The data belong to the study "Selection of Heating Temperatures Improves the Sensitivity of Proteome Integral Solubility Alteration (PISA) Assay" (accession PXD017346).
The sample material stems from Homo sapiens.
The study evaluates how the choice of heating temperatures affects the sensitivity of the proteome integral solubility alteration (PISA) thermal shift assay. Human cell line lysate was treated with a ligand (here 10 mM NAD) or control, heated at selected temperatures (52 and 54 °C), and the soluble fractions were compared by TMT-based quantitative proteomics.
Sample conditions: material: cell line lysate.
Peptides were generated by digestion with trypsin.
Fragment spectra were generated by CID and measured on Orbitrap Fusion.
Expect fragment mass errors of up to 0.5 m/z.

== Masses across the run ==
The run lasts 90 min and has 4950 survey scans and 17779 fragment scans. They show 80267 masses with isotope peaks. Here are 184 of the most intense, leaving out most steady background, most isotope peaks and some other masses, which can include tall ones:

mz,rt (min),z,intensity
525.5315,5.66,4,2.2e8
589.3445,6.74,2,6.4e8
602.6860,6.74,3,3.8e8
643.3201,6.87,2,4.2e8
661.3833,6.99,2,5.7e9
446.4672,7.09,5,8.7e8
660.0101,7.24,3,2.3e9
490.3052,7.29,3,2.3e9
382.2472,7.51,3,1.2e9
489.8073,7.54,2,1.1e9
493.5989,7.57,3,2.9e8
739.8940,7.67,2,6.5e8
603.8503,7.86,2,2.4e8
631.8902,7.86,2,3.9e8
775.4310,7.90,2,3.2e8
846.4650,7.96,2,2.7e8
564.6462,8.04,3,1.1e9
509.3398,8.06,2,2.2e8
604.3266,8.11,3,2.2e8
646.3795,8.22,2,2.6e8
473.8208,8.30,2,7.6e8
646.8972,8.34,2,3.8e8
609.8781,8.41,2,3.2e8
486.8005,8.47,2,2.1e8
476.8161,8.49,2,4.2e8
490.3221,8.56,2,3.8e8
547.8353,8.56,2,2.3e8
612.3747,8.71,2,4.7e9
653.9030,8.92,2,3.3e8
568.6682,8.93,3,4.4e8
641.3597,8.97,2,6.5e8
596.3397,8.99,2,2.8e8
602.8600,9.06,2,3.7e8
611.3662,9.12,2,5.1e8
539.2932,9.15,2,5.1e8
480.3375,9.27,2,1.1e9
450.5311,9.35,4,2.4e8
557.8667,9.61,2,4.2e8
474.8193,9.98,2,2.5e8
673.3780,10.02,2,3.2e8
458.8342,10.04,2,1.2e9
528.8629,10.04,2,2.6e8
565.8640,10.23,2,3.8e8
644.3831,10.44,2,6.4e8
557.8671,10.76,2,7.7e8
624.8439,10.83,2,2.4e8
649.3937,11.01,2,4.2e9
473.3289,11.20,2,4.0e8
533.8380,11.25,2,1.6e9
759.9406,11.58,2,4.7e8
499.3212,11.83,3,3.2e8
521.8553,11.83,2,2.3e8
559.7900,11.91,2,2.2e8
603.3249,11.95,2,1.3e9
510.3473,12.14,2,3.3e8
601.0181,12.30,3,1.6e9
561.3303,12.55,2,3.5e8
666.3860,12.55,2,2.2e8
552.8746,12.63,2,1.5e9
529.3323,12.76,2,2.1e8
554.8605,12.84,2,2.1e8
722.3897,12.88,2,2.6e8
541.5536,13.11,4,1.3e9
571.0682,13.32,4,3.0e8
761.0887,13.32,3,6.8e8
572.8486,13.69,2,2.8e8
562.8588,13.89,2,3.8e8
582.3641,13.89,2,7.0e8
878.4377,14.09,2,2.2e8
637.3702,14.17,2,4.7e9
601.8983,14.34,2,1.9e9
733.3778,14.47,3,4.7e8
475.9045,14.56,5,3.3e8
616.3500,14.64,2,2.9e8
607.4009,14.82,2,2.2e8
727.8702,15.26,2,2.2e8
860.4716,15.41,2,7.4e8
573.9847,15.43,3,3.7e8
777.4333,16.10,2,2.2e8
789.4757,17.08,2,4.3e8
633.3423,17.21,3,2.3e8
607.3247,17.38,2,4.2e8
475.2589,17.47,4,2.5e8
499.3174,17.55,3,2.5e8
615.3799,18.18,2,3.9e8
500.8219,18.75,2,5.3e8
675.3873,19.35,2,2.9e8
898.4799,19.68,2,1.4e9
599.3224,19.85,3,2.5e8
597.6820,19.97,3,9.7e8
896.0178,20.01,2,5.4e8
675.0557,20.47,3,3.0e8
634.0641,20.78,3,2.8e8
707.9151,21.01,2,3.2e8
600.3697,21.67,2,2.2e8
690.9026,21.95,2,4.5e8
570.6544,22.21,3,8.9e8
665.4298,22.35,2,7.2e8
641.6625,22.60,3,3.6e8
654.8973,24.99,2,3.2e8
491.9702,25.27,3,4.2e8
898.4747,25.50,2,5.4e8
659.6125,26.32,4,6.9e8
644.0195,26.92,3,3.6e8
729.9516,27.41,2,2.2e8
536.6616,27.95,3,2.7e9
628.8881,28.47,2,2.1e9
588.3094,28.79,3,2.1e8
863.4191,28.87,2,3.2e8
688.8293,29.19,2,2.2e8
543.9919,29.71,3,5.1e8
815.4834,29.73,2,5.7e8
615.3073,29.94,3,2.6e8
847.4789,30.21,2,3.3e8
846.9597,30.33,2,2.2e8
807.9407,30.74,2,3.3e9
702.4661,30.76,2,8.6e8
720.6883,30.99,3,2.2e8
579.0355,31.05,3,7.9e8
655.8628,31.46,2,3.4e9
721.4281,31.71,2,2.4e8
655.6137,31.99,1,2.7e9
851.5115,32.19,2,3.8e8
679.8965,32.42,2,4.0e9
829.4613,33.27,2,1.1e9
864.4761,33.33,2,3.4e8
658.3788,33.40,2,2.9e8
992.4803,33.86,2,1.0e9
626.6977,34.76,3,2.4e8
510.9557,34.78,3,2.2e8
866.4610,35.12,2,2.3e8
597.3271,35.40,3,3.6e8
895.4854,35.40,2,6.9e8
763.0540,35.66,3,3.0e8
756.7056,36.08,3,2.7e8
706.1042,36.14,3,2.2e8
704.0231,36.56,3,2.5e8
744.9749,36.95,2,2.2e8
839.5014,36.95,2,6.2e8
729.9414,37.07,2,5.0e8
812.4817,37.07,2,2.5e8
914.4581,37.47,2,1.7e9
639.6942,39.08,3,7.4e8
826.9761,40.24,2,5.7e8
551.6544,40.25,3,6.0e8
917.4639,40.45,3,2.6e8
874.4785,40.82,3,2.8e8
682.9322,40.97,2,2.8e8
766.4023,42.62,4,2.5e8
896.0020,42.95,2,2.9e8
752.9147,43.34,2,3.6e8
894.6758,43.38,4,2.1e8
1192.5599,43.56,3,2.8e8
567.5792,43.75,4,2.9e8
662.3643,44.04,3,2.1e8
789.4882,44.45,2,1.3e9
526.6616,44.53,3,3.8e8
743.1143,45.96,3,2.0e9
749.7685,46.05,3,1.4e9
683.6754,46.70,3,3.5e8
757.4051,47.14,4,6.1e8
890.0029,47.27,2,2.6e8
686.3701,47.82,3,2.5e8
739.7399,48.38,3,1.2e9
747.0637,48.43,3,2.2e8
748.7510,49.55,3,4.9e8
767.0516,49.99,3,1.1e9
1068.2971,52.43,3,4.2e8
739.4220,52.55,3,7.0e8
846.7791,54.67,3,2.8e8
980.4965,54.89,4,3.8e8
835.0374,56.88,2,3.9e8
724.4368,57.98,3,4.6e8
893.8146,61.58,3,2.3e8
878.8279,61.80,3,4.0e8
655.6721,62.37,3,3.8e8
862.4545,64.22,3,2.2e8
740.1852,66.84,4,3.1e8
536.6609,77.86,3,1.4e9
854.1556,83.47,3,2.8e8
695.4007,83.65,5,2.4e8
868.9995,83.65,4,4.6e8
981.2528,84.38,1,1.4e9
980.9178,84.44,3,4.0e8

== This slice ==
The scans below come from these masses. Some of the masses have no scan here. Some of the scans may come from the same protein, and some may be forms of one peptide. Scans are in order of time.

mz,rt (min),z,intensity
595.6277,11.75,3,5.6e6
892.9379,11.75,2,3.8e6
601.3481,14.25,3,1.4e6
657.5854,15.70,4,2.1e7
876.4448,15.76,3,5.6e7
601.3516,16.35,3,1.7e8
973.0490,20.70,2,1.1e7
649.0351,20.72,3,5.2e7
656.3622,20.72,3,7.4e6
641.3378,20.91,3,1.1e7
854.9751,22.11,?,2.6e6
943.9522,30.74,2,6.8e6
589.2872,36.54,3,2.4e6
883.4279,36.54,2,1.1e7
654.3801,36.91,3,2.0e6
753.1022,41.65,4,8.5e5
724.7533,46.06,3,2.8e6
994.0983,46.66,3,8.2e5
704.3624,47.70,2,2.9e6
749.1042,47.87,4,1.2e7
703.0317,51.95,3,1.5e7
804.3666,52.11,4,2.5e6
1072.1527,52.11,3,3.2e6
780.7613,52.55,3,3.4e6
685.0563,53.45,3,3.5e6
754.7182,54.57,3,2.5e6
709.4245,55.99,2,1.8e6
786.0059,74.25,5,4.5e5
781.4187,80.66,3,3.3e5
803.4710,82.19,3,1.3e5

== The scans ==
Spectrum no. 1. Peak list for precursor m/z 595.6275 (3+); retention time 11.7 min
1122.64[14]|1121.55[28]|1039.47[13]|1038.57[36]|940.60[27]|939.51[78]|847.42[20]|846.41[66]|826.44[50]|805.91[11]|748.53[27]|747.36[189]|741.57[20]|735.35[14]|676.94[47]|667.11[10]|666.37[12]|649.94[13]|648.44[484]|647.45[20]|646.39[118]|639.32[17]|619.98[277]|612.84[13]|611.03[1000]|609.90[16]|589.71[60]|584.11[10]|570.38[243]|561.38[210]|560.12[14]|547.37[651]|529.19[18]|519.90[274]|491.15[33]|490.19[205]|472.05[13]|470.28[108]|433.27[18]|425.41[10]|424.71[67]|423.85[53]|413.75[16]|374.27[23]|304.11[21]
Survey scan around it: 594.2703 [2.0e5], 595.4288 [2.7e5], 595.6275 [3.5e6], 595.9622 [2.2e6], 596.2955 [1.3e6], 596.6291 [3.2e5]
Proposed peptides:
1) (tmt)-GYSEC(cam)IVTVGGEER | very high, 99%
From: Gigaxonin (GAN, Q9H2C0)
Ions assigned: 611.03 b9-H2O++, 547.37 y5, 648.44 b10++, 619.98 b9++, 519.90 b7++, 570.38 b8++, 561.38 b8-H2O++, 490.19 y4, 747.36 y7, 646.39 y6, 470.28 b6++, 939.51 b6, 846.41 y8, 589.71 p-H2O+++, 423.85 y8++, 826.44 b5, 676.94 b11++, 1038.57 b7, 491.15 y4 isotope, 1121.55 b8-H2O, 748.53 y7 isotope, 940.60 b6 isotope, 374.27 y7++, 304.11 y2, 847.42 y8 isotope, 647.45 y6 isotope, 1122.64 b8-H2O isotope, 1039.47 b7 isotope

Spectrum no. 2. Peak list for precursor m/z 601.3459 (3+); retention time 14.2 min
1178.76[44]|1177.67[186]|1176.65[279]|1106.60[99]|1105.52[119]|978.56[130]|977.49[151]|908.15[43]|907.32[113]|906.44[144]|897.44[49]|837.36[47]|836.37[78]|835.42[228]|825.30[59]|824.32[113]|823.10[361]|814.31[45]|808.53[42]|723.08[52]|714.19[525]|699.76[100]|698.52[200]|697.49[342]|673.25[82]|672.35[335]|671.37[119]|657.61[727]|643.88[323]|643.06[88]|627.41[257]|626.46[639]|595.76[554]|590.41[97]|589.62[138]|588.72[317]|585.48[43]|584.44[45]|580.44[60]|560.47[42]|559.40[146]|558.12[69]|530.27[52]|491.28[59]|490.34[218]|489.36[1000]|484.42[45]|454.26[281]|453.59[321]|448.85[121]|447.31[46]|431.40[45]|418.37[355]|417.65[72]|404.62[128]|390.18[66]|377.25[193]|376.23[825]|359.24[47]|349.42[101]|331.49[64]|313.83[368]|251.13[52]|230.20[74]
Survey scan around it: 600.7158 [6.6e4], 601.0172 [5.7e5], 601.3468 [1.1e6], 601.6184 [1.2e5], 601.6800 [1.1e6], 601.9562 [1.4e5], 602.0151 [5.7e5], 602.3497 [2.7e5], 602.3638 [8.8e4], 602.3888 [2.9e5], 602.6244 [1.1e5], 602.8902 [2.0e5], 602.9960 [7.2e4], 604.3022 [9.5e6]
Proposed peptides:
1) (tmt)-EAQ(deam)LYAAQAHLK(tmt) | high, 90%
From: Nuclear autoantigenic sperm protein (NASP, P49321)
Ions assigned: 489.36 y2, 376.23 y1, 657.61 b10++, 626.46 y3, 714.19 b11++, 313.83 y3++, 418.37 b5++, 697.49 y4, 672.35 b4, 453.59 b6++, 588.72 b9++, 1176.65 b9, 627.41 y3 isotope, 835.42 b5, 490.34 y2 isotope, 698.52 y4 isotope, 377.25 y1 isotope, 1177.67 b9 isotope, 977.49 b7, 559.40 b3, 906.44 b6, 448.85 y6++, 1105.52 b8, 349.42 y4++, 1106.60 b8 isotope, 673.25 b4 isotope, 836.37 b5 isotope, 484.42 y7++, 808.53 y5-NH3, 560.47 b3 isotope

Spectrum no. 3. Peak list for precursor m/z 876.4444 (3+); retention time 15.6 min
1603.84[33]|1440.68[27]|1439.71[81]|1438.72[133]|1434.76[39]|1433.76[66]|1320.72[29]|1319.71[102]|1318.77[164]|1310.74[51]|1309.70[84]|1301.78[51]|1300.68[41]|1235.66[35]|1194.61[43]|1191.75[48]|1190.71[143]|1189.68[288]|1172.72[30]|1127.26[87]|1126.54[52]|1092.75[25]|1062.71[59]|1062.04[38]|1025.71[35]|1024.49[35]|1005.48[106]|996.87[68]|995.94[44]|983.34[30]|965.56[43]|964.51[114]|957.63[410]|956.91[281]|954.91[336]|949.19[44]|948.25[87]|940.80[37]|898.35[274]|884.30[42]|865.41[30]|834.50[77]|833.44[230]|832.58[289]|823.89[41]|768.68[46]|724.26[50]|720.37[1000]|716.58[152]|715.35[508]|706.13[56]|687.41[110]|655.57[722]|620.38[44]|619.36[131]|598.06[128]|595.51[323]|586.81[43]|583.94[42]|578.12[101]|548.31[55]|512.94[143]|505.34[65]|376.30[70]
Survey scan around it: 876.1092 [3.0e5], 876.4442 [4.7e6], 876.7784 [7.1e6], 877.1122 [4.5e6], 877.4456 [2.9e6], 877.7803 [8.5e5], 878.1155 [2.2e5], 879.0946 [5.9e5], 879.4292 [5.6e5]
Proposed peptides:
1) (tmt)-YGQHPPDAVDEPQMLTNEK(tmt) | very high, 99%
From: DNA (cytosine-5)-methyltransferase 1 (DNMT1, P26358)
Ions assigned: 720.37 y4, 655.57 b10++, 715.35 b4, 954.91 b15++, 595.51 y8++, 832.58 b13++, 1189.68 y8, 956.91 y15++, 898.35 b14++, 833.44 y5, 1318.77 y9, 512.94 b7++, 1190.71 y8 isotope, 1438.72 b11, 619.36 y3, 598.06 b9++, 964.51 y6, 687.41 a4, 1005.48 b16++, 1319.71 y9 isotope, 1309.70 b10, 1439.71 b11 isotope, 834.50 y5 isotope, 376.30 y1, 1433.76 y10, 505.34 y2, 548.31 b8++, 1126.54 b18++, 1310.74 b10 isotope, 995.94 b16-H2O++, 620.38 y3 isotope, 1194.61 b9, 965.56 y6 isotope, 1300.68 y9-H2O, 1434.76 y10 isotope, 1062.04 b17++, 1025.71 y16++, 1024.49 b7, 1603.84 y12

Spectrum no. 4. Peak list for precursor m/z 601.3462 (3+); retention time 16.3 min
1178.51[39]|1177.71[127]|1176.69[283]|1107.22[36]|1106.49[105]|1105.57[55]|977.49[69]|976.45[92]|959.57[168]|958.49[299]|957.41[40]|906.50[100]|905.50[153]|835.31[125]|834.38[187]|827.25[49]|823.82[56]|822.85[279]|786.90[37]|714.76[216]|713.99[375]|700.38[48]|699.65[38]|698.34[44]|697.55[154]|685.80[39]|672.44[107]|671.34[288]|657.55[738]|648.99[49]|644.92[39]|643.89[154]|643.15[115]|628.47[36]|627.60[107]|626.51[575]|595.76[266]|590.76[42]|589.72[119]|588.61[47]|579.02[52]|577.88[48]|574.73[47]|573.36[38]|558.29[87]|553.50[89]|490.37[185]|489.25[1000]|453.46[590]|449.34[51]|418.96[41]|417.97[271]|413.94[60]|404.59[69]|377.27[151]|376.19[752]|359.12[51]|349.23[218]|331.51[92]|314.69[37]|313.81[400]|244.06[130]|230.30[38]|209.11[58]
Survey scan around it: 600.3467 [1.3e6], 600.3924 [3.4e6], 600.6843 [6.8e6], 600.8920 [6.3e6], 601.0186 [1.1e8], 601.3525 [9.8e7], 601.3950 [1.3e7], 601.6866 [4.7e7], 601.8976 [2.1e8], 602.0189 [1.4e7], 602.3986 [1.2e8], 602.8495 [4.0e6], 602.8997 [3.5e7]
The same precursor as scan 2, but 2 min later. A modification may sit on another residue here, which would move the fragments between the two sites. The peaks in common include that scan's b11++, y1, y2, y3, y3++, y4, y4++ and y6++.
Proposed peptides:
1) (tmt)-EAQLYAAQ(deam)AHLK(tmt) | very high, 98%
From: Nuclear autoantigenic sperm protein (NASP, P49321)
Ions assigned: 489.25 y2, 376.19 y1, 657.55 b10++, 453.46 b6++, 626.51 y3, 313.81 y3++, 713.99 b11++, 958.49 b7-H2O, 671.34 b4, 1176.69 b9, 417.97 b5++, 349.23 y4++, 834.38 b5, 490.37 y2 isotope, 959.57 b7-H2O isotope, 697.55 y4, 905.50 b6, 377.27 y1 isotope, 1177.71 b9 isotope, 835.31 b5 isotope, 627.60 y3 isotope, 672.44 b4 isotope, 906.50 b6 isotope, 976.45 b7, 553.50 b8++, 558.29 b3, 977.49 b7 isotope, 413.94 y5++, 1105.57 b8, 449.34 y6++, 359.12 b1

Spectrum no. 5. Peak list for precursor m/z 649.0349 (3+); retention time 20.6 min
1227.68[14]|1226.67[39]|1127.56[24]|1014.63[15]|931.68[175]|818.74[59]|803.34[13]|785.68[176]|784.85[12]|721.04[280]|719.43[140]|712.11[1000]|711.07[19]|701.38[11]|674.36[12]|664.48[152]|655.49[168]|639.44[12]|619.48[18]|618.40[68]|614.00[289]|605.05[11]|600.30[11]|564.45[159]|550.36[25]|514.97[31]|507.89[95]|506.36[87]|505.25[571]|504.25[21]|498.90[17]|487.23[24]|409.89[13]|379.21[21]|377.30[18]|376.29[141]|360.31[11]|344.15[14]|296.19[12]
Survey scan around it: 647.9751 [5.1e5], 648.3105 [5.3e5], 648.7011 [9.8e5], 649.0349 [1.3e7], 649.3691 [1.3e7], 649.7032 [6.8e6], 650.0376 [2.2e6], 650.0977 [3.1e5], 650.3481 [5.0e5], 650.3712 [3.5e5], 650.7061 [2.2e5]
Proposed peptides:
1) (tmt)-EVSEEQPVVTLEK(tmt) | very high, 99%
From: Nuclear autoantigenic sperm protein (NASP, P49321)
Ions assigned: 712.11 b11-H2O++, 505.25 y2, 614.00 b9++, 721.04 b11++, 785.68 b12++, 655.49 b10-H2O++, 564.45 b8++, 664.48 b10++, 376.29 y1, 719.43 y4, 507.89 y7++, 506.36 y2 isotope, 618.40 y3, 1226.67 b9, 514.97 b7++, 1127.56 b8, 487.23 y2-H2O, 377.30 y1 isotope, 619.48 y3 isotope, 1014.63 y7, 1227.68 b9 isotope, 674.36 b4

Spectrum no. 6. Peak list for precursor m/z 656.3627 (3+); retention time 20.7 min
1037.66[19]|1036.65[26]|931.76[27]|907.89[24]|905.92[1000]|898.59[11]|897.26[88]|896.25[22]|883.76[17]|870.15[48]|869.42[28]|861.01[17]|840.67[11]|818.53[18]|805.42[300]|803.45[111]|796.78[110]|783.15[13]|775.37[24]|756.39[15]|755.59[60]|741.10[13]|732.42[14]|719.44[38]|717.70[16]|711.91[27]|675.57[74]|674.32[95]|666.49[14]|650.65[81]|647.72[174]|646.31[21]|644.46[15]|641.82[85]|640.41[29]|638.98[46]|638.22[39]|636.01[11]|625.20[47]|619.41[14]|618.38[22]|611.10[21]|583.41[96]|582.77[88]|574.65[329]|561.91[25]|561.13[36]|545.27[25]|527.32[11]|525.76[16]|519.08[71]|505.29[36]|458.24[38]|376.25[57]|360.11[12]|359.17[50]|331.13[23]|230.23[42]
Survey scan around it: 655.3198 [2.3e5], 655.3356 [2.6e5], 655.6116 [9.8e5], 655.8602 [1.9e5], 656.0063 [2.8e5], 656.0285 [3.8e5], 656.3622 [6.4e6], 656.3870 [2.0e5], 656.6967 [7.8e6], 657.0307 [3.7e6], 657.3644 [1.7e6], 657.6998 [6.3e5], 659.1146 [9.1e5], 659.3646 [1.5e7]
Proposed peptides: unknown

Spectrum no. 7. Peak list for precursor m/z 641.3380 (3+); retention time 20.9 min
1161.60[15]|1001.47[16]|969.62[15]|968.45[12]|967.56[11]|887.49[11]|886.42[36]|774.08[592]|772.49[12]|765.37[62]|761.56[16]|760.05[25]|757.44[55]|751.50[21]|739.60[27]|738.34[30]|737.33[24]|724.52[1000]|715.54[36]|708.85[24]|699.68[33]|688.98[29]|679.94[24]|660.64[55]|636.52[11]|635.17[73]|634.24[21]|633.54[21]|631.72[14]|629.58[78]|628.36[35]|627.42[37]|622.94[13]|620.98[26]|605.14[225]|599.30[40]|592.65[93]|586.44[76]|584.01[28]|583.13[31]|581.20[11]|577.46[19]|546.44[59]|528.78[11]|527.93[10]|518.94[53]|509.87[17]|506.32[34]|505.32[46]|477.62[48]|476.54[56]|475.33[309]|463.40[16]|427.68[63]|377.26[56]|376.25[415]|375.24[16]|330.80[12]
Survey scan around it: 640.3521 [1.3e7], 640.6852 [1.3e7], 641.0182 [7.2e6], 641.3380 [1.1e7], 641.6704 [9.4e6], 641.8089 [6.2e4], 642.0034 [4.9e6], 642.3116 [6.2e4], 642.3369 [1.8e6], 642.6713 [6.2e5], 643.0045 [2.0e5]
Proposed peptides:
1) (tmt)-LDDAIEDC(cam)TNAVK(tmt) | very high, 99%
From: DnaJ homolog subfamily C member 7 (DNAJC7, Q99615)
Ions assigned: 724.52 b11++, 774.08 b12++, 376.25 y1, 475.33 y2, 546.44 y3, 377.26 y1 isotope, 757.44 b5, 518.94 y7++, 886.42 b6, 688.98 b10++, 679.94 b10-H2O++, 1001.47 b7, 887.49 b6 isotope

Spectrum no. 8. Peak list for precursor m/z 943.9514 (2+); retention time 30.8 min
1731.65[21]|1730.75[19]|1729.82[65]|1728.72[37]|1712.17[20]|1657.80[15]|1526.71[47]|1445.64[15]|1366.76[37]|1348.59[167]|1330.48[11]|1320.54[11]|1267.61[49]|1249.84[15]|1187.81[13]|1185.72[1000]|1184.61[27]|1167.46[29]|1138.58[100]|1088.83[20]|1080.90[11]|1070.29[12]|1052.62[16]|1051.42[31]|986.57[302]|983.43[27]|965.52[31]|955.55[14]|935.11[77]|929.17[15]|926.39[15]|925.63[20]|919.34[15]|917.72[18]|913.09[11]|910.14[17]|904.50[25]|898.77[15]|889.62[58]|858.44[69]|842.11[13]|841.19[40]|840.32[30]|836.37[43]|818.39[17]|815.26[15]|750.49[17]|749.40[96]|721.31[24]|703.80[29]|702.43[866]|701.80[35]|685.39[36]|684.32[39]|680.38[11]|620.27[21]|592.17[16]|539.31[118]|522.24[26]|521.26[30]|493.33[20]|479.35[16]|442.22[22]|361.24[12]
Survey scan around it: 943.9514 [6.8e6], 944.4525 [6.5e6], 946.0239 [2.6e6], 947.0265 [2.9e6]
Proposed peptides:
1) (tmt)-MC(cam)VESFSDYPPLGR | very high, 99%
From: Elongation factor 1-alpha 1 (EEF1A1, P68104) (or a close relative)
Ions assigned: 1185.72 b8, 702.43 y6, 1348.59 b9, 539.31 y5, 1138.58 y10, 749.40 b4, 935.11 p-H2O++, 1267.61 y11, 1526.71 y13, 836.37 b5, 1366.76 y12, 1051.42 y9, 965.52 b6-H2O, 521.26 b2, 1167.46 b8-H2O, 983.43 b6, 904.50 y8, 721.31 a4, 442.22 y4, 620.27 b3, 493.33 a2, 818.39 b5-H2O, 750.49 b4 isotope, 1445.64 b10, 361.24 b1

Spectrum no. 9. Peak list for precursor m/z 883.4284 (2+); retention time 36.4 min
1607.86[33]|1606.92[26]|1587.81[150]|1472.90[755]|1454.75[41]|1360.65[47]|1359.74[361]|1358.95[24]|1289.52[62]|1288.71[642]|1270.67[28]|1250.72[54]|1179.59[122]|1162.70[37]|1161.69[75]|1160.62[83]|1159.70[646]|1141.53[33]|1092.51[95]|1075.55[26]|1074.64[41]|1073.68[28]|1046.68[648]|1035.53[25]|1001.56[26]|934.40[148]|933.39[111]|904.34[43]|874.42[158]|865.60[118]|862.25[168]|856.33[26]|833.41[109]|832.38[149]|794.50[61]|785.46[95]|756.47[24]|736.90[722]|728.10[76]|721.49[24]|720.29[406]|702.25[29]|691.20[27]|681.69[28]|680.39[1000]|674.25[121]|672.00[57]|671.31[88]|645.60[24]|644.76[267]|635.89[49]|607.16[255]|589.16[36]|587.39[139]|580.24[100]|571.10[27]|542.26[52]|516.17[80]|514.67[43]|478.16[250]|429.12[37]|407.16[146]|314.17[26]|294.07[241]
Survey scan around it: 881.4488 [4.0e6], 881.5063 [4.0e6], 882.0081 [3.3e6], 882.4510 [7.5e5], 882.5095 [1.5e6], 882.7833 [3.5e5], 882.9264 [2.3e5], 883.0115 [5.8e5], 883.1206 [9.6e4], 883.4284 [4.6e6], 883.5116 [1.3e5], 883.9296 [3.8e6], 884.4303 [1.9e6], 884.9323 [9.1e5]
Proposed peptides:
1) (tmt)-DGNASGTTLLEALDC(cam) | very high, 99%
From: Elongation factor 1-alpha 1 (EEF1A1, P68104) (or a close relative)
Ions assigned: 1472.90 b13, 1046.68 b9, 1159.70 b10, 1288.71 b11, 720.29 y6, 1359.74 b12, 607.16 y5, 478.16 y4, 294.07 y2, 874.42 p-H2O++, 1587.81 b14, 832.38 b7, 934.40 y8, 407.16 y3, 587.39 b4, 1179.59 y11, 674.25 b5, 933.39 b8, 833.41 y7, 1092.51 y10, 1160.62 b10 isotope, 516.17 b3, 1289.52 b11 isotope, 1250.72 y12, 1360.65 b12 isotope, 1454.75 b13-H2O, 1074.64 y10-H2O, 589.16 y5-H2O, 1141.53 b10-H2O, 702.25 y6-H2O, 1270.67 b11-H2O, 1075.55 y10-H2O isotope, 1035.53 y9, 721.49 y6 isotope

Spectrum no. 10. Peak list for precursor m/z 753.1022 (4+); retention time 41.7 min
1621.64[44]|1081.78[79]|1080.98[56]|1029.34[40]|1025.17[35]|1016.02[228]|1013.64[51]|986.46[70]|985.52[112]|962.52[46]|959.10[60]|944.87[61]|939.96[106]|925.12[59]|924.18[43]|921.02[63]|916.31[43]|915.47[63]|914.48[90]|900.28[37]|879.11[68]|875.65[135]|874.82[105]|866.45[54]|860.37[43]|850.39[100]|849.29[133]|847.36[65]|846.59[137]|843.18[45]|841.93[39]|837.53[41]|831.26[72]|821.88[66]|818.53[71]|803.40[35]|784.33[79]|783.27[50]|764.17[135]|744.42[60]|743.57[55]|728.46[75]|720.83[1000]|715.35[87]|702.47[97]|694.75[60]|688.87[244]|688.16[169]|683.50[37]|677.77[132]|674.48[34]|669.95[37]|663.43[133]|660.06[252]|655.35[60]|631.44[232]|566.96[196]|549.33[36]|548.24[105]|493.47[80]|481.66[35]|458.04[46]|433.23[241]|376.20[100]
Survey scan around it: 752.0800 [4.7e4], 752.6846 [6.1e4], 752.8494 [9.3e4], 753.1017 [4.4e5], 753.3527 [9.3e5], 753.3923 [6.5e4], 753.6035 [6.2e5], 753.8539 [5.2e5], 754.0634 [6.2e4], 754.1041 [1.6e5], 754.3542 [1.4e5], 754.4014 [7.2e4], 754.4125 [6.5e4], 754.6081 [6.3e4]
Proposed peptides:
1) (tmt)-APSENWAM(ox)EGGMDPESLLEGDDGK(tmt) | very high, 98%
From: DNA (cytosine-5)-methyltransferase 1 (DNMT1, P26358)
Ions assigned: 720.83 y5 or b18+++, 660.06 b10++, 433.23 y2, 631.44 b9++, 566.96 b8++, 846.59 y14++, 849.29 y6, 663.43 y4, 985.52 b7, 874.82 y15++, 548.24 y3, 376.20 y1, 702.47 y5-H2O, 914.48 b6, 728.46 b5, 986.46 b7 isotope, 1080.98 b18++, 962.52 y7, 1621.64 b13, 549.33 y3 isotope

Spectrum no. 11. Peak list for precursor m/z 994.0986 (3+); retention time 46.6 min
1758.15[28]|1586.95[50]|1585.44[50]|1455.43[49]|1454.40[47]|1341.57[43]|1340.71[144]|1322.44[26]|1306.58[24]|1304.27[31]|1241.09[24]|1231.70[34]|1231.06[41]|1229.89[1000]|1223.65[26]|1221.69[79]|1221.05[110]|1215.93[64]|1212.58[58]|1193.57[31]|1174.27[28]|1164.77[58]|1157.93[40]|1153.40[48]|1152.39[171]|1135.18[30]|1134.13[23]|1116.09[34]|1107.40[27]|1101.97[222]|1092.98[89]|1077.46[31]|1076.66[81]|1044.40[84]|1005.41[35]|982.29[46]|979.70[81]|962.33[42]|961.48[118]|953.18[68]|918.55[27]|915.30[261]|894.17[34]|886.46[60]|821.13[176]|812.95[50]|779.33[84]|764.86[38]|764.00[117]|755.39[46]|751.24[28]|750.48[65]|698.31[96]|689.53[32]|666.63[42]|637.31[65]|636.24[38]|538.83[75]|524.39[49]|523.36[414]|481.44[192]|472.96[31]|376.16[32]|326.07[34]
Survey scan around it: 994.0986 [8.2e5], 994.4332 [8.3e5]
Proposed peptides:
1) YDSGQDLDEEGMNMGDFDPNNIFK(tmt) | very high, 99%
From: DnaJ homolog subfamily C member 7 (DNAJC7, Q99615)
Ions assigned: 1229.89 b22++, 523.36 y2, 915.30 y14++, 1101.97 y17++, 481.44 y6++, 821.13 y12++, 1152.39 b10, 1340.71 b12, 961.48 y6, 764.00 y11++, 698.31 y10++, 1092.98 y17-NH3++ or y17-H2O++, 779.33 b7, 1044.40 y16++, 979.70 y15++, 1076.66 y7, 538.83 y7++, 750.48 y4, 886.46 y13++, 1585.44 b14, 1455.43 b13 isotope, 524.39 y2 isotope, 1153.40 b10 isotope, 1454.40 b13, 1341.57 b12 isotope, 962.33 y6 isotope, 636.24 y3, 1005.41 b9-H2O, 894.17 b8, 1116.09 b20++, 1077.46 y7 isotope, 1223.65 y8, 1322.44 b12-H2O

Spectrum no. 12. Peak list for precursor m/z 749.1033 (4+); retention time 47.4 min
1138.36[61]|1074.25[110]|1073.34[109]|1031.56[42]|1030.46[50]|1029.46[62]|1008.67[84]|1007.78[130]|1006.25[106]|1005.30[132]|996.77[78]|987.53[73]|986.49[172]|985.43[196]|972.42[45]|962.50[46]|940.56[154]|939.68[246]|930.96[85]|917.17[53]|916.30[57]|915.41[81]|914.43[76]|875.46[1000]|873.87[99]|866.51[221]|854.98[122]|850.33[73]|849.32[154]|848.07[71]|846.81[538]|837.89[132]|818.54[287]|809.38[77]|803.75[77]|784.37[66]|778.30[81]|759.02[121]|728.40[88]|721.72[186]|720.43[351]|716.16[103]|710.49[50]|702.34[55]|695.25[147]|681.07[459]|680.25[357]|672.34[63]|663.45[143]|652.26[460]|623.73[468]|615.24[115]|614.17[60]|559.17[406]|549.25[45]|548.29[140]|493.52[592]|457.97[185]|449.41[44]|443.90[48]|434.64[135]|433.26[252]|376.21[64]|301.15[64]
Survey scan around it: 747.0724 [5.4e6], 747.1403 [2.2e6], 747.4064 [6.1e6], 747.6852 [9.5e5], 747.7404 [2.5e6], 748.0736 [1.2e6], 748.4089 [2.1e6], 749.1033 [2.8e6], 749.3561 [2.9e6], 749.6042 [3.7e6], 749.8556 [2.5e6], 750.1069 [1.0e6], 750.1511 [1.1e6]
Relative to scan 10, this peptide measures about 16.00 Da lighter. Recurring here: that scan's b7, y1, y2, y3, y4, y6, y7 and y14++. Shifted by that mass, divided by the ion's charge: that scan's b18++ to 1073.34.
Proposed peptides:
1) (tmt)-APSENWAMEGGMDPESLLEGDDGK(tmt) | very high, 99%
From: DNA (cytosine-5)-methyltransferase 1 (DNMT1, P26358)
Ions assigned: 846.81 y14++, 680.25 b11++, 720.43 y5, 433.26 y2, 939.68 y16++, 985.43 b7, 849.32 y6, 663.45 y4, 548.29 y3, 1005.30 y17++, 1073.34 b18++, 728.40 b5, 914.43 b6, 850.33 y6 isotope, 301.15 b1, 376.21 y1, 614.17 b4, 702.34 y5-H2O, 962.50 y7, 549.25 y3 isotope

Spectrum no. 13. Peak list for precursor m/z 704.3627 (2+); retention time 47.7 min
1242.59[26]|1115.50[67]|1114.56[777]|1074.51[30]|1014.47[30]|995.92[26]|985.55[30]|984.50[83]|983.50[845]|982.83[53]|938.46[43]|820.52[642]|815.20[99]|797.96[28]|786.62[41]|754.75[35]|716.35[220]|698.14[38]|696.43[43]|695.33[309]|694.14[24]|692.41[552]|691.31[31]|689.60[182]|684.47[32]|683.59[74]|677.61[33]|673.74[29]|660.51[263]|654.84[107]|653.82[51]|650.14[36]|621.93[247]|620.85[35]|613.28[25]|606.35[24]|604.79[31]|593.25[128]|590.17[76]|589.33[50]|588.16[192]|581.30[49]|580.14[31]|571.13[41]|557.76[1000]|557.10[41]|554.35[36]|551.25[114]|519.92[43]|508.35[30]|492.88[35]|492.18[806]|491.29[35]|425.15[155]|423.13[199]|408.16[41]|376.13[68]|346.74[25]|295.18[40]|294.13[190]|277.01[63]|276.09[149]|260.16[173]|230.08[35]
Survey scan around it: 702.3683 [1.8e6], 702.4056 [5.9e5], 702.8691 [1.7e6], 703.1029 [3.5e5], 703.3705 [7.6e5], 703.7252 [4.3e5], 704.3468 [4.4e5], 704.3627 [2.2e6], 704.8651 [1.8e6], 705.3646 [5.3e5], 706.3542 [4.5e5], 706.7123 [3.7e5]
Proposed peptides:
1) (tmt)-SYLVQYMQF | very high, 99%
From: Regulator of nonsense transcripts 1 (UPF1, Q92900)
Ions assigned: 983.50 b6, 1114.56 b7, 820.52 b5, 692.41 b4, 695.33 p-H2O++, 716.35 y5, 588.16 y4, 294.13 y2, 425.15 y3, 276.09 y2-H2O, 593.25 b3, 815.20 y6, 984.50 b6 isotope, 1115.50 b7 isotope, 589.33 y4 isotope, 571.13 y4-NH3, 408.16 y3-NH3, 1074.51 y8-NH3, 1242.59 b8

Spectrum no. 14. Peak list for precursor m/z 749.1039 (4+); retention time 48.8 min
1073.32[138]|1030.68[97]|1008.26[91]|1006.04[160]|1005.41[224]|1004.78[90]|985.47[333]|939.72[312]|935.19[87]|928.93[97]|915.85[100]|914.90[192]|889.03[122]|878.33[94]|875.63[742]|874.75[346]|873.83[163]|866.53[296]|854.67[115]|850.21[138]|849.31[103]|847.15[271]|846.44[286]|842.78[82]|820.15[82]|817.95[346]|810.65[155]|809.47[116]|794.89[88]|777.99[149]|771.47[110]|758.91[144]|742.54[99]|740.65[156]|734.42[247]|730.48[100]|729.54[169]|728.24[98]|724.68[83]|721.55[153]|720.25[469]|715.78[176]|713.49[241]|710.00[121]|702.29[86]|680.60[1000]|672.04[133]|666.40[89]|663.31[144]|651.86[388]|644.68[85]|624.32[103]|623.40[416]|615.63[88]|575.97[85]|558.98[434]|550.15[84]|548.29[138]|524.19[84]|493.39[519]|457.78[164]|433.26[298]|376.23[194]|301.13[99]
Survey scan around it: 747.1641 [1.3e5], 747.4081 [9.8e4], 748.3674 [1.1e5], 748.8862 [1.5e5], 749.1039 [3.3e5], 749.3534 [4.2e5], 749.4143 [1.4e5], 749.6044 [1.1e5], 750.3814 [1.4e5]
The same precursor as scan 12. The peaks in common include that scan's y2, y3, y4, y5, y6, y14++, y16++ and y17++.
Proposed peptides:
1) (tmt)-APSENWAMEGGMDPESLLEGDDGK(tmt) | very high, 99%
From: DNA (cytosine-5)-methyltransferase 1 (DNMT1, P26358)
Ions assigned: 493.39 b7++, 720.25 y5, 558.98 b8++, 623.40 b9++, 651.86 b10++, 874.75 y15++, 817.95 y13++, 985.47 b7, 939.72 y16++, 433.26 y2, 846.44 y14++, 1005.41 y17++, 376.23 y1, 663.31 y4, 548.29 y3, 849.31 y6, 301.13 b1, 702.29 y5-H2O

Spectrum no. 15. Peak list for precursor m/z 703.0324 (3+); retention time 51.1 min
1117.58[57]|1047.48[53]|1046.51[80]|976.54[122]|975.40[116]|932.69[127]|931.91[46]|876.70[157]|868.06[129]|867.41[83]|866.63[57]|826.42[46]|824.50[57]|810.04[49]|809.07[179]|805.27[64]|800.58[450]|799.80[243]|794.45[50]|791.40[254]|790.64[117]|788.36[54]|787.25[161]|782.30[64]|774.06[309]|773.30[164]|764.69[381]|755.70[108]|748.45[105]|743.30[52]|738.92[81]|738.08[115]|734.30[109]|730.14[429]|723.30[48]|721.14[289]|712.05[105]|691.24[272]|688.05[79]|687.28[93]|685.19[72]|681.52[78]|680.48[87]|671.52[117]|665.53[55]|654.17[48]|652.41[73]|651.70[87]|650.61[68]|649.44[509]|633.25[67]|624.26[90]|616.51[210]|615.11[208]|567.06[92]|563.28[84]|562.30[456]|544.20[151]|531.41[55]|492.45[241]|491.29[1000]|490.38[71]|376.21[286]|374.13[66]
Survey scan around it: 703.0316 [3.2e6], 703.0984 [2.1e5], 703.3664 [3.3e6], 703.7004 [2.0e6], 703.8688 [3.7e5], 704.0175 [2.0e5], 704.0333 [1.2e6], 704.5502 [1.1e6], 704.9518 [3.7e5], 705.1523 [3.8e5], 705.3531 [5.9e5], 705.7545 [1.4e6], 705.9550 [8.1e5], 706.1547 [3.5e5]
Proposed peptides:
1) (ac)-AMESTATAAVAAELVSADK(tmt) | very high, 99%
From: Nuclear autoantigenic sperm protein (NASP, P49321)
Ions assigned: 491.29 y2, 649.44 y4, 562.30 y3 or b5, 730.14 b15++, 764.69 b16-H2O++ or y14-H2O++, 721.14 b15-H2O++, 376.21 y1, 492.45 y2 isotope, 616.51 y10++, 809.07 b17++, 773.30 b16++ or y14++, 544.20 b5-H2O or y3-H2O, 671.52 b14-H2O++, 975.40 b10, 738.08 y13++, 734.30 b7, 748.45 y5, 687.28 y12++, 567.06 y9++, 624.26 b13++, 680.48 b14++, 867.41 y16++, 1046.51 b11, 650.61 y4 isotope, 633.25 b6, 374.13 b3, 805.27 b8, 1117.58 b12, 866.63 b18++, 531.41 y8++, 1047.48 b11 isotope

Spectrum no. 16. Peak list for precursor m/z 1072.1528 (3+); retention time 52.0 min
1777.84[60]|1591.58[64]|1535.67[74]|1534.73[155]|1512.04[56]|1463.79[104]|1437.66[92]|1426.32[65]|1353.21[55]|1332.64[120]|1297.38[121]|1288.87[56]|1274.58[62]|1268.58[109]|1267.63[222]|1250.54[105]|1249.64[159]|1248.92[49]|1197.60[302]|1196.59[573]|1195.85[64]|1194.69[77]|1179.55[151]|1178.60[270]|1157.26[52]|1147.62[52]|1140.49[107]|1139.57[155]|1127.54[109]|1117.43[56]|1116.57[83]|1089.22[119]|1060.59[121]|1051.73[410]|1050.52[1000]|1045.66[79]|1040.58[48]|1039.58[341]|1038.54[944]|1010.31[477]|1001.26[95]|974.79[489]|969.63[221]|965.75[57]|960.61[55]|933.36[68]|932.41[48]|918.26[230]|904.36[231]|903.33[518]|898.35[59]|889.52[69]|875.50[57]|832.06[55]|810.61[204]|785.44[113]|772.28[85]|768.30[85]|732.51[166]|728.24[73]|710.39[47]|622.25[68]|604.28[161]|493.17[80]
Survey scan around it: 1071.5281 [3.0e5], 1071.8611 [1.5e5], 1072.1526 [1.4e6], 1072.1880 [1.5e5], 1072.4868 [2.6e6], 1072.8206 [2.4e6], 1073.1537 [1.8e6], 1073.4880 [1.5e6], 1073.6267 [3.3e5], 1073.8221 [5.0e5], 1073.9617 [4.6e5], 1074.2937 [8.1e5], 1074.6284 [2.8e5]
Proposed peptides:
1) (tmt)-QMDPAMFPGQMAGGEGLAGTPMGMEFGGGR | very high, 99%
From: B-cell CLL/lymphoma 9-like protein (BCL9L, Q86UU0)
Ions assigned: 1050.52 b7, 1038.54 y10 or b19++, 1196.59 y12, 903.33 b6, 974.79 b17++, 1010.31 b18++, 1197.60 y12 isotope, 1178.60 y12-H2O, 904.36 b6 isotope, 918.26 b16++, 1267.63 y13, 732.51 b11++, 604.28 b3 or y6-H2O, 1534.73 b12, 1139.57 y11, 1297.38 b24++ or y27-H2O++, 1332.64 b10, 1089.22 b20++, 1268.58 y13 isotope, 1140.49 y11 isotope, 1463.79 b11 or b27++, 1001.26 b18-H2O++, 1437.66 y15, 772.28 b5, 493.17 y5, 1535.67 b12 isotope, 889.52 b15++, 622.25 y6, 1426.32 b26-H2O++, 1777.84 b15, 875.50 a6, 832.06 y18-H2O++, 1147.62 b8, 710.39 y15-H2O++

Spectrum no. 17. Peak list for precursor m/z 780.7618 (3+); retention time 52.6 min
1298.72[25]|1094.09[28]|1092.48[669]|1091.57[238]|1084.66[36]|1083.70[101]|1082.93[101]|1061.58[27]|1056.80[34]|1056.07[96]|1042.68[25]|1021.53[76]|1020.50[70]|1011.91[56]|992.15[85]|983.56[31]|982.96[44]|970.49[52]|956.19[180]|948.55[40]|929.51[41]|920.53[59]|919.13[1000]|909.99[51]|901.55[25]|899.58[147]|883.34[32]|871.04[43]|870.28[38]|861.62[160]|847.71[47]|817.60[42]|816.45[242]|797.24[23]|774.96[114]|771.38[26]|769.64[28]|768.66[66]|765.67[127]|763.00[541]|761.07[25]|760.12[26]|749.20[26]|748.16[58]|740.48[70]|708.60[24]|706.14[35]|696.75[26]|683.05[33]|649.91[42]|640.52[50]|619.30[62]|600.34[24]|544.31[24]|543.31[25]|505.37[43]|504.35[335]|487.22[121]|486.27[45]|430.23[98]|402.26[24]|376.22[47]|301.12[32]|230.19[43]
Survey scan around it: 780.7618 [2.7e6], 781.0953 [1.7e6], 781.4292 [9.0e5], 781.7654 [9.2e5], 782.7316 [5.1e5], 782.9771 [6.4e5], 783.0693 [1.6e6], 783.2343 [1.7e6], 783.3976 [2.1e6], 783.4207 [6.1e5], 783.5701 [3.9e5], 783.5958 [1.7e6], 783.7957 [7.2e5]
Proposed peptides:
1) (tmt)-AELGTDLLSQLSLEDQK(tmt) plus a sodium ion in place of a proton (+21.982 Da), site not determined | high, 90%
From: Structural maintenance of chromosomes protein 3 (SMC3, Q9UQE7)
Ions assigned: 919.13 b15++, 763.00 y11++, 504.35 y2, 816.45 b6, 956.19 y15++, 861.62 b14++, 899.58 y14++, 774.96 p-H2O+++, 430.23 b2, 1020.50 y16++, 619.30 y3, 970.49 y6, 909.99 b15-H2O++, 376.22 y1, 871.04 y13++, 505.37 y2 isotope, 649.91 y9++, 817.60 b6 isotope, 929.51 b7, 301.12 b1, 543.31 b3, 1042.68 b8, 901.55 a7, 1298.72 y9, 600.34 b4, 402.26 a2

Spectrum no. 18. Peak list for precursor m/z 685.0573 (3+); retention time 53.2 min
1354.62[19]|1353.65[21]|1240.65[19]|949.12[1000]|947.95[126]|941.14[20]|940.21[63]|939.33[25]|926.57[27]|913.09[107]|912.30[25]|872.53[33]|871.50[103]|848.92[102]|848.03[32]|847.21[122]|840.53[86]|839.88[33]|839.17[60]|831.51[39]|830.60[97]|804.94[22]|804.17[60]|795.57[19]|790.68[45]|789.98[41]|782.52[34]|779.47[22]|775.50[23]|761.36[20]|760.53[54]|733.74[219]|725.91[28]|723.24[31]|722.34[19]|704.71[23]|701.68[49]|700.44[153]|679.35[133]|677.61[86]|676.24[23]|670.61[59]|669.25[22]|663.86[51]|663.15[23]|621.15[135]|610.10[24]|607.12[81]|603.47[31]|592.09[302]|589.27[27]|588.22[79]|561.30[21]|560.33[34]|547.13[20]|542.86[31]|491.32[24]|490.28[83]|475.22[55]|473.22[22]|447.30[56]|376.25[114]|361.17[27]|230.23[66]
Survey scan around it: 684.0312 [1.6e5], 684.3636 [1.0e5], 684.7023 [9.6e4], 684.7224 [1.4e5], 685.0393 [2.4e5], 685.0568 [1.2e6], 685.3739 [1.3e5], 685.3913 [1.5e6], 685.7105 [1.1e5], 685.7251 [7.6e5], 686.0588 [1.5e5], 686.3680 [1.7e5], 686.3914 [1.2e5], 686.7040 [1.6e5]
Proposed peptides: no confident match

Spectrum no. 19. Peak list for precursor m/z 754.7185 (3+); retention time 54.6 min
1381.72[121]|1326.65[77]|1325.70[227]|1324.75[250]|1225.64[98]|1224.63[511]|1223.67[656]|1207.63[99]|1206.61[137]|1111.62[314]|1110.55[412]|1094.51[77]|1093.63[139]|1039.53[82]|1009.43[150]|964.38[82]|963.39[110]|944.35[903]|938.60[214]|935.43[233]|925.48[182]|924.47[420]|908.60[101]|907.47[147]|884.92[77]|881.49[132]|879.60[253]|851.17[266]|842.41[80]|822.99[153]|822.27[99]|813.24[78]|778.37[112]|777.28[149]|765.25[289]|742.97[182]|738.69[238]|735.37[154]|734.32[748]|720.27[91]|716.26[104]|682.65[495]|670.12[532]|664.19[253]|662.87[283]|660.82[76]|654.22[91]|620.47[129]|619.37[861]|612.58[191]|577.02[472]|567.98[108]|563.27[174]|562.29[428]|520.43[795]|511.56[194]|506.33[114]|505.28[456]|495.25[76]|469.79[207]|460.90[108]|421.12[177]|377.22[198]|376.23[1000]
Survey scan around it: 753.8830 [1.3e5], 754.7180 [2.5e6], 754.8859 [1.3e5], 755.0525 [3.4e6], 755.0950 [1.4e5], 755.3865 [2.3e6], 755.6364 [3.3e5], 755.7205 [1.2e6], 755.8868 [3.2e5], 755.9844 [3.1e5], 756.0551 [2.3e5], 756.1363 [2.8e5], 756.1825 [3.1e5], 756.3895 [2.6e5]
Proposed peptides:
1) NLGPINEWWITGFDGGEK(tmt) | very high, 99%
From: DNA (cytosine-5)-methyltransferase 1 (DNMT1, P26358)
Ions assigned: 376.23 y1, 944.35 b17++, 619.37 y4, 520.43 y8++, 734.32 y5, 1223.67 b10, 670.12 y10++, 1224.63 b10 isotope, 682.65 b12-H2O++, 577.02 y9++, 505.28 y2, 562.29 y3, 924.47 b8, 1110.55 b9, 1111.62 b9 isotope, 765.25 b13++, 662.87 b11++, 851.17 b15++, 879.60 b16++, 1324.75 b11, 1325.70 b11 isotope, 938.60 y7, 469.79 y7++, 377.22 y1 isotope, 612.58 b10++, 925.48 b8 isotope, 563.27 y3 isotope, 735.37 y5 isotope, 907.47 b8-NH3, 881.49 y6, 620.47 y4 isotope, 1381.72 b12, 506.33 y2 isotope, 908.60 b8-NH3 isotope, 822.27 b14++, 1039.53 y8, 813.24 b14-H2O++, 884.92 y13++, 660.82 y10-H2O++, 495.25 b5

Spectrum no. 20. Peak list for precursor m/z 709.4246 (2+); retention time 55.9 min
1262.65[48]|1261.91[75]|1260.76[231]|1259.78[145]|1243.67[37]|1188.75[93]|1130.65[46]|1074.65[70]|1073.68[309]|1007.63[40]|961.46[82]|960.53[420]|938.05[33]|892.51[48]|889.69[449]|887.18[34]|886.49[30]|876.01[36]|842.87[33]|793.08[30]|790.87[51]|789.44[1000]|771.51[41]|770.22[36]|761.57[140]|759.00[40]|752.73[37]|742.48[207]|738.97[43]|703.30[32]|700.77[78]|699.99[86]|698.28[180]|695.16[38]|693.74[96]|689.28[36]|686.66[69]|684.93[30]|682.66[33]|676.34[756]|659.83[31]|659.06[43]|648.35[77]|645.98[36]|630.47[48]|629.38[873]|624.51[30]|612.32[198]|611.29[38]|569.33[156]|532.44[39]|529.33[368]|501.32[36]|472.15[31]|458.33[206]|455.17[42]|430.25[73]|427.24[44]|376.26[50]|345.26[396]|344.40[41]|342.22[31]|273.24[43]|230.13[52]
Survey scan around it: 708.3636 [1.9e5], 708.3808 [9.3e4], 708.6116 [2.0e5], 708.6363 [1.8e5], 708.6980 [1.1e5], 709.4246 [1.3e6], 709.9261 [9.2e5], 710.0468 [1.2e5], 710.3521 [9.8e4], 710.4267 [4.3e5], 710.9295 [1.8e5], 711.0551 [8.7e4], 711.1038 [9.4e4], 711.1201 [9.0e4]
Proposed peptides:
1) (tmt)-DLAFIPPFIR | very high, 99%
From: Tectonic-2 (TCTN2, Q96GX1)
Ions assigned: 789.44 b5, 629.38 y5, 676.34 b4, 889.69 y7, 960.53 y8, 345.26 b1, 529.33 b3, 1073.68 y9, 742.48 y6, 458.33 b2, 612.32 y5-NH3, 761.57 a5, 961.46 y8 isotope, 648.35 a4, 430.25 a2, 1074.65 y9 isotope, 630.47 y5 isotope, 1130.65 b8, 771.51 b5-H2O, 532.44 y4, 1243.67 b9, 501.32 a3, 886.49 b6

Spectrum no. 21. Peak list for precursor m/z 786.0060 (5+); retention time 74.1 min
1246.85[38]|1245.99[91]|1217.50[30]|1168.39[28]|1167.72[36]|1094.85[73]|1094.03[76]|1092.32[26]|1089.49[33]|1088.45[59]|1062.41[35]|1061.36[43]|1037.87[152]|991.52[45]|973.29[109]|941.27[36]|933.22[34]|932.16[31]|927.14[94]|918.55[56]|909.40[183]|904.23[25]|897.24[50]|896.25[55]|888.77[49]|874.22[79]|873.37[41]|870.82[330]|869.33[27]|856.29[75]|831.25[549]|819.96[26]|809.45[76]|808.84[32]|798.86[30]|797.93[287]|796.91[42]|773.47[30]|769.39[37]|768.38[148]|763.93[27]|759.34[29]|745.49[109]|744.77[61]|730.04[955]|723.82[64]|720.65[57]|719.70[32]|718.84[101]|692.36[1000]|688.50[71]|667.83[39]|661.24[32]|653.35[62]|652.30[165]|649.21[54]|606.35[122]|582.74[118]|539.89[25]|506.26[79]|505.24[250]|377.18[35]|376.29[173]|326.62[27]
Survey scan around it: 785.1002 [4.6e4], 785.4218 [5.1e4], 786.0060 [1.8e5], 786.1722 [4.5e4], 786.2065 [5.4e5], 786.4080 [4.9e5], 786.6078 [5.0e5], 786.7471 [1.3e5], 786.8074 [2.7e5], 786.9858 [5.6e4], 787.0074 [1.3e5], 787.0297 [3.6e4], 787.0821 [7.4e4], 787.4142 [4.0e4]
Proposed peptides:
1) (tmt)-K(tmt)LPGYTDAALQEAQEIFGVDFDYDEFEK(tmt) | very high, 99%
From: Transcription elongation factor SPT6 (SUPT6H, Q7KZ85)
Ions assigned: 870.82 y12++, 505.24 y2, 909.40 b13++, 376.29 y1, 652.30 y3, 1037.87 b15++, 768.38 y10++, 973.29 b14++, 718.84 y9++, 927.14 y13++, 1245.99 b19++, 506.26 y2 isotope, 1094.03 b16++, 653.35 y3 isotope, 991.52 y14++, 1167.72 b17++, 377.18 y1 isotope

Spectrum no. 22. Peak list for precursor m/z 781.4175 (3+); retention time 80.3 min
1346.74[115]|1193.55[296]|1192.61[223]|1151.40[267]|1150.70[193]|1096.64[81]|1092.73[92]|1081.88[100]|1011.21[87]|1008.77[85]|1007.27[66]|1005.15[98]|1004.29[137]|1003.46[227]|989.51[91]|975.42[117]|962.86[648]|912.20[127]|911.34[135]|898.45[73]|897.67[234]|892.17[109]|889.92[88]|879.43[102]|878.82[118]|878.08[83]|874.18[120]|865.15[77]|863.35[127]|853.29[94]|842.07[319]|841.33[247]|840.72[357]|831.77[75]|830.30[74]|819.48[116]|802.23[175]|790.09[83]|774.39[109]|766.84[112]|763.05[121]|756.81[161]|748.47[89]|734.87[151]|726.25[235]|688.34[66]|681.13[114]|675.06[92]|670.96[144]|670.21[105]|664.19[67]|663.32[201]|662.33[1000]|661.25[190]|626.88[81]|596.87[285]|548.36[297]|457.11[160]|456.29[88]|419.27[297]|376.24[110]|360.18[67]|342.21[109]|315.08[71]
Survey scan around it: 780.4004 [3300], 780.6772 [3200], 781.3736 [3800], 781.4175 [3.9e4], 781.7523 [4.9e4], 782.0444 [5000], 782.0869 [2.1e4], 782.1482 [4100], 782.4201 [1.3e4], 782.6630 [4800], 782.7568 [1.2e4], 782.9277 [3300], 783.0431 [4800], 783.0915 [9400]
Proposed peptides:
1) (tmt)-LFGDPDEFPLAHLLEPFR | very high, 99%
From: Programmed cell death protein 7 (PDCD7, Q8N8D1)
Ions assigned: 662.33 b4, 962.86 b15++, 840.72 y14++, 419.27 y3, 548.36 y4 or y9++, 596.87 y10++, 1003.46 b7, 1192.61 y10, 663.32 b4 isotope, 1150.70 b8, 661.25 y5, 734.87 y12++, 1004.29 b7 isotope, 911.34 y7, 975.42 a7, 681.13 b10++, 774.39 y6, 670.21 y11++, 456.29 y7++, 1011.21 b16++, 831.77 y14-H2O++, 315.08 a1

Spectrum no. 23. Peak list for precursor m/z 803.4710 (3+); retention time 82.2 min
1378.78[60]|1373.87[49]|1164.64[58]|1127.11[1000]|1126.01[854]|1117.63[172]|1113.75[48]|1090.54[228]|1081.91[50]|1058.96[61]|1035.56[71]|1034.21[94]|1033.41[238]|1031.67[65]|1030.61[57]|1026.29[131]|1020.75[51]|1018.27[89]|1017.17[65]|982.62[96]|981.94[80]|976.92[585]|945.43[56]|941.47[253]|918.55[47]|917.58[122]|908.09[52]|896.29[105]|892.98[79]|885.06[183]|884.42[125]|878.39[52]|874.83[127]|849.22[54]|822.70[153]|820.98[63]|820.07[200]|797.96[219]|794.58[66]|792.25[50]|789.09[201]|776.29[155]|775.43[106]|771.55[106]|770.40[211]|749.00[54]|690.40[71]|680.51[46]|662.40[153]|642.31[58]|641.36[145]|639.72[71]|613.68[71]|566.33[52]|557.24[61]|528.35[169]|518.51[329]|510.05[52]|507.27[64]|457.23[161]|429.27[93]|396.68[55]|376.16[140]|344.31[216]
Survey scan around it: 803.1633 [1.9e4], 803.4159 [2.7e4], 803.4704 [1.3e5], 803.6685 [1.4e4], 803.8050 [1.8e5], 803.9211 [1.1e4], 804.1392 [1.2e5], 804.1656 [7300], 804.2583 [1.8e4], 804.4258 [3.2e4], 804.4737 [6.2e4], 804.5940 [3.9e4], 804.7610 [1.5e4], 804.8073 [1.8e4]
Proposed peptides:
1) (tmt)-NIAIEFLTLENEIFRK(tmt) | very high, 99%
From: Structural maintenance of chromosomes protein 4 (SMC4, Q9NTJ3)
Ions assigned: 976.92 y14++, 518.51 y6++, 941.47 y13++, 1033.41 y15++, 344.31 b1, 770.40 b5, 820.07 y11++, 528.35 b3, 457.23 b2, 662.40 y3-NH3, 641.36 b4, 376.16 y1, 884.42 y12++, 917.58 b6, 771.55 b5 isotope, 775.43 y4-NH3, 429.27 a2, 1035.56 y6, 1017.17 b15++, 557.24 b8-H2O++, 1378.78 y9, 1164.64 y7, 642.31 b4 isotope, 1030.61 b7, 396.68 y4++, 566.33 b8++, 1373.87 b10, 918.55 b6 isotope

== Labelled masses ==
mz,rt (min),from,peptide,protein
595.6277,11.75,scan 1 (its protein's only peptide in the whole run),(tmt)-GYSEC(cam)IVTVGGEER,GAN (rests on one peptide)
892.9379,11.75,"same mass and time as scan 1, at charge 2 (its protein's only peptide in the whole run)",(tmt)-GYSEC(cam)IVTVGGEER,GAN (rests on one peptide)
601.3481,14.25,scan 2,(tmt)-EAQ(deam)LYAAQAHLK(tmt),NASP
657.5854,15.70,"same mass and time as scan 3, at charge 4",(tmt)-YGQHPPDAVDEPQMLTNEK(tmt),DNMT1
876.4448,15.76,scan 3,(tmt)-YGQHPPDAVDEPQMLTNEK(tmt),DNMT1
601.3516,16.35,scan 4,(tmt)-EAQLYAAQ(deam)AHLK(tmt),NASP
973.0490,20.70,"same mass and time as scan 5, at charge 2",(tmt)-EVSEEQPVVTLEK(tmt),NASP
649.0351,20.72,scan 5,(tmt)-EVSEEQPVVTLEK(tmt),NASP
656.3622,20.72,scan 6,unknown,-
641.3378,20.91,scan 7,(tmt)-LDDAIEDC(cam)TNAVK(tmt),DNAJC7
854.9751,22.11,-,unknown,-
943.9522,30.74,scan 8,(tmt)-MC(cam)VESFSDYPPLGR,EEF1A1 (or a close relative)
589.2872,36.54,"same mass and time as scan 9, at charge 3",(tmt)-DGNASGTTLLEALDC(cam),EEF1A1 (or a close relative)
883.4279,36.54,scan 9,(tmt)-DGNASGTTLLEALDC(cam),EEF1A1 (or a close relative)
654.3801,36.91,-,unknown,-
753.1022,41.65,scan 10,(tmt)-APSENWAM(ox)EGGMDPESLLEGDDGK(tmt),DNMT1
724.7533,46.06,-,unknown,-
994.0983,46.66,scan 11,YDSGQDLDEEGMNMGDFDPNNIFK(tmt),DNAJC7
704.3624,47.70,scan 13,(tmt)-SYLVQYMQF,UPF1
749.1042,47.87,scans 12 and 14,(tmt)-APSENWAMEGGMDPESLLEGDDGK(tmt),DNMT1
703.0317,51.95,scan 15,(ac)-AMESTATAAVAAELVSADK(tmt),NASP
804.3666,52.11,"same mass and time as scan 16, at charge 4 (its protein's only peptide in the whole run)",(tmt)-QMDPAMFPGQMAGGEGLAGTPMGMEFGGGR,BCL9L (rests on one peptide)
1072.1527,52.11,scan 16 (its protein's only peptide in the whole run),(tmt)-QMDPAMFPGQMAGGEGLAGTPMGMEFGGGR,BCL9L (rests on one peptide)
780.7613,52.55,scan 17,(tmt)-AELGTDLLSQLSLEDQK(tmt) + a sodium ion in place of a proton (+21.982 Da) (site open),SMC3
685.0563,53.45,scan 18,unknown,-
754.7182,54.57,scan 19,NLGPINEWWITGFDGGEK(tmt),DNMT1
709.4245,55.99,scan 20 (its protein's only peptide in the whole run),(tmt)-DLAFIPPFIR,TCTN2 (rests on one peptide)
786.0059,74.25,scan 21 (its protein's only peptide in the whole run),(tmt)-K(tmt)LPGYTDAALQEAQEIFGVDFDYDEFEK(tmt),SUPT6H (rests on one peptide)
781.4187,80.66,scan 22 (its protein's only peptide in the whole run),(tmt)-LFGDPDEFPLAHLLEPFR,PDCD7 (rests on one peptide)
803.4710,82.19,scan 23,(tmt)-NIAIEFLTLENEIFRK(tmt),SMC4

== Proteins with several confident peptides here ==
- Scans 2, 4, 5 and 15: 3 peptides of Nuclear autoantigenic sperm protein (NASP, P49321). These scans cover residues 2-20, 276-288 and 536-547 of its 788 residues.
- Scans 3, 10, 12, 14 and 19: 3 peptides of DNA (cytosine-5)-methyltransferase 1 (DNMT1, P26358). These scans cover residues 367-385, 457-474 and 838-861 of its 1616 residues.
- Scans 7 and 11: 2 peptides of DnaJ homolog subfamily C member 7 (DNAJC7, Q99615). These scans cover residues 310-322 and 447-470 of its 494 residues.
- Scans 8 and 9: 2 peptides of Elongation factor 1-alpha 1 (EEF1A1, P68104). These scans cover residues 220-234 and 410-423 of its 462 residues. Each could also come from a close relative.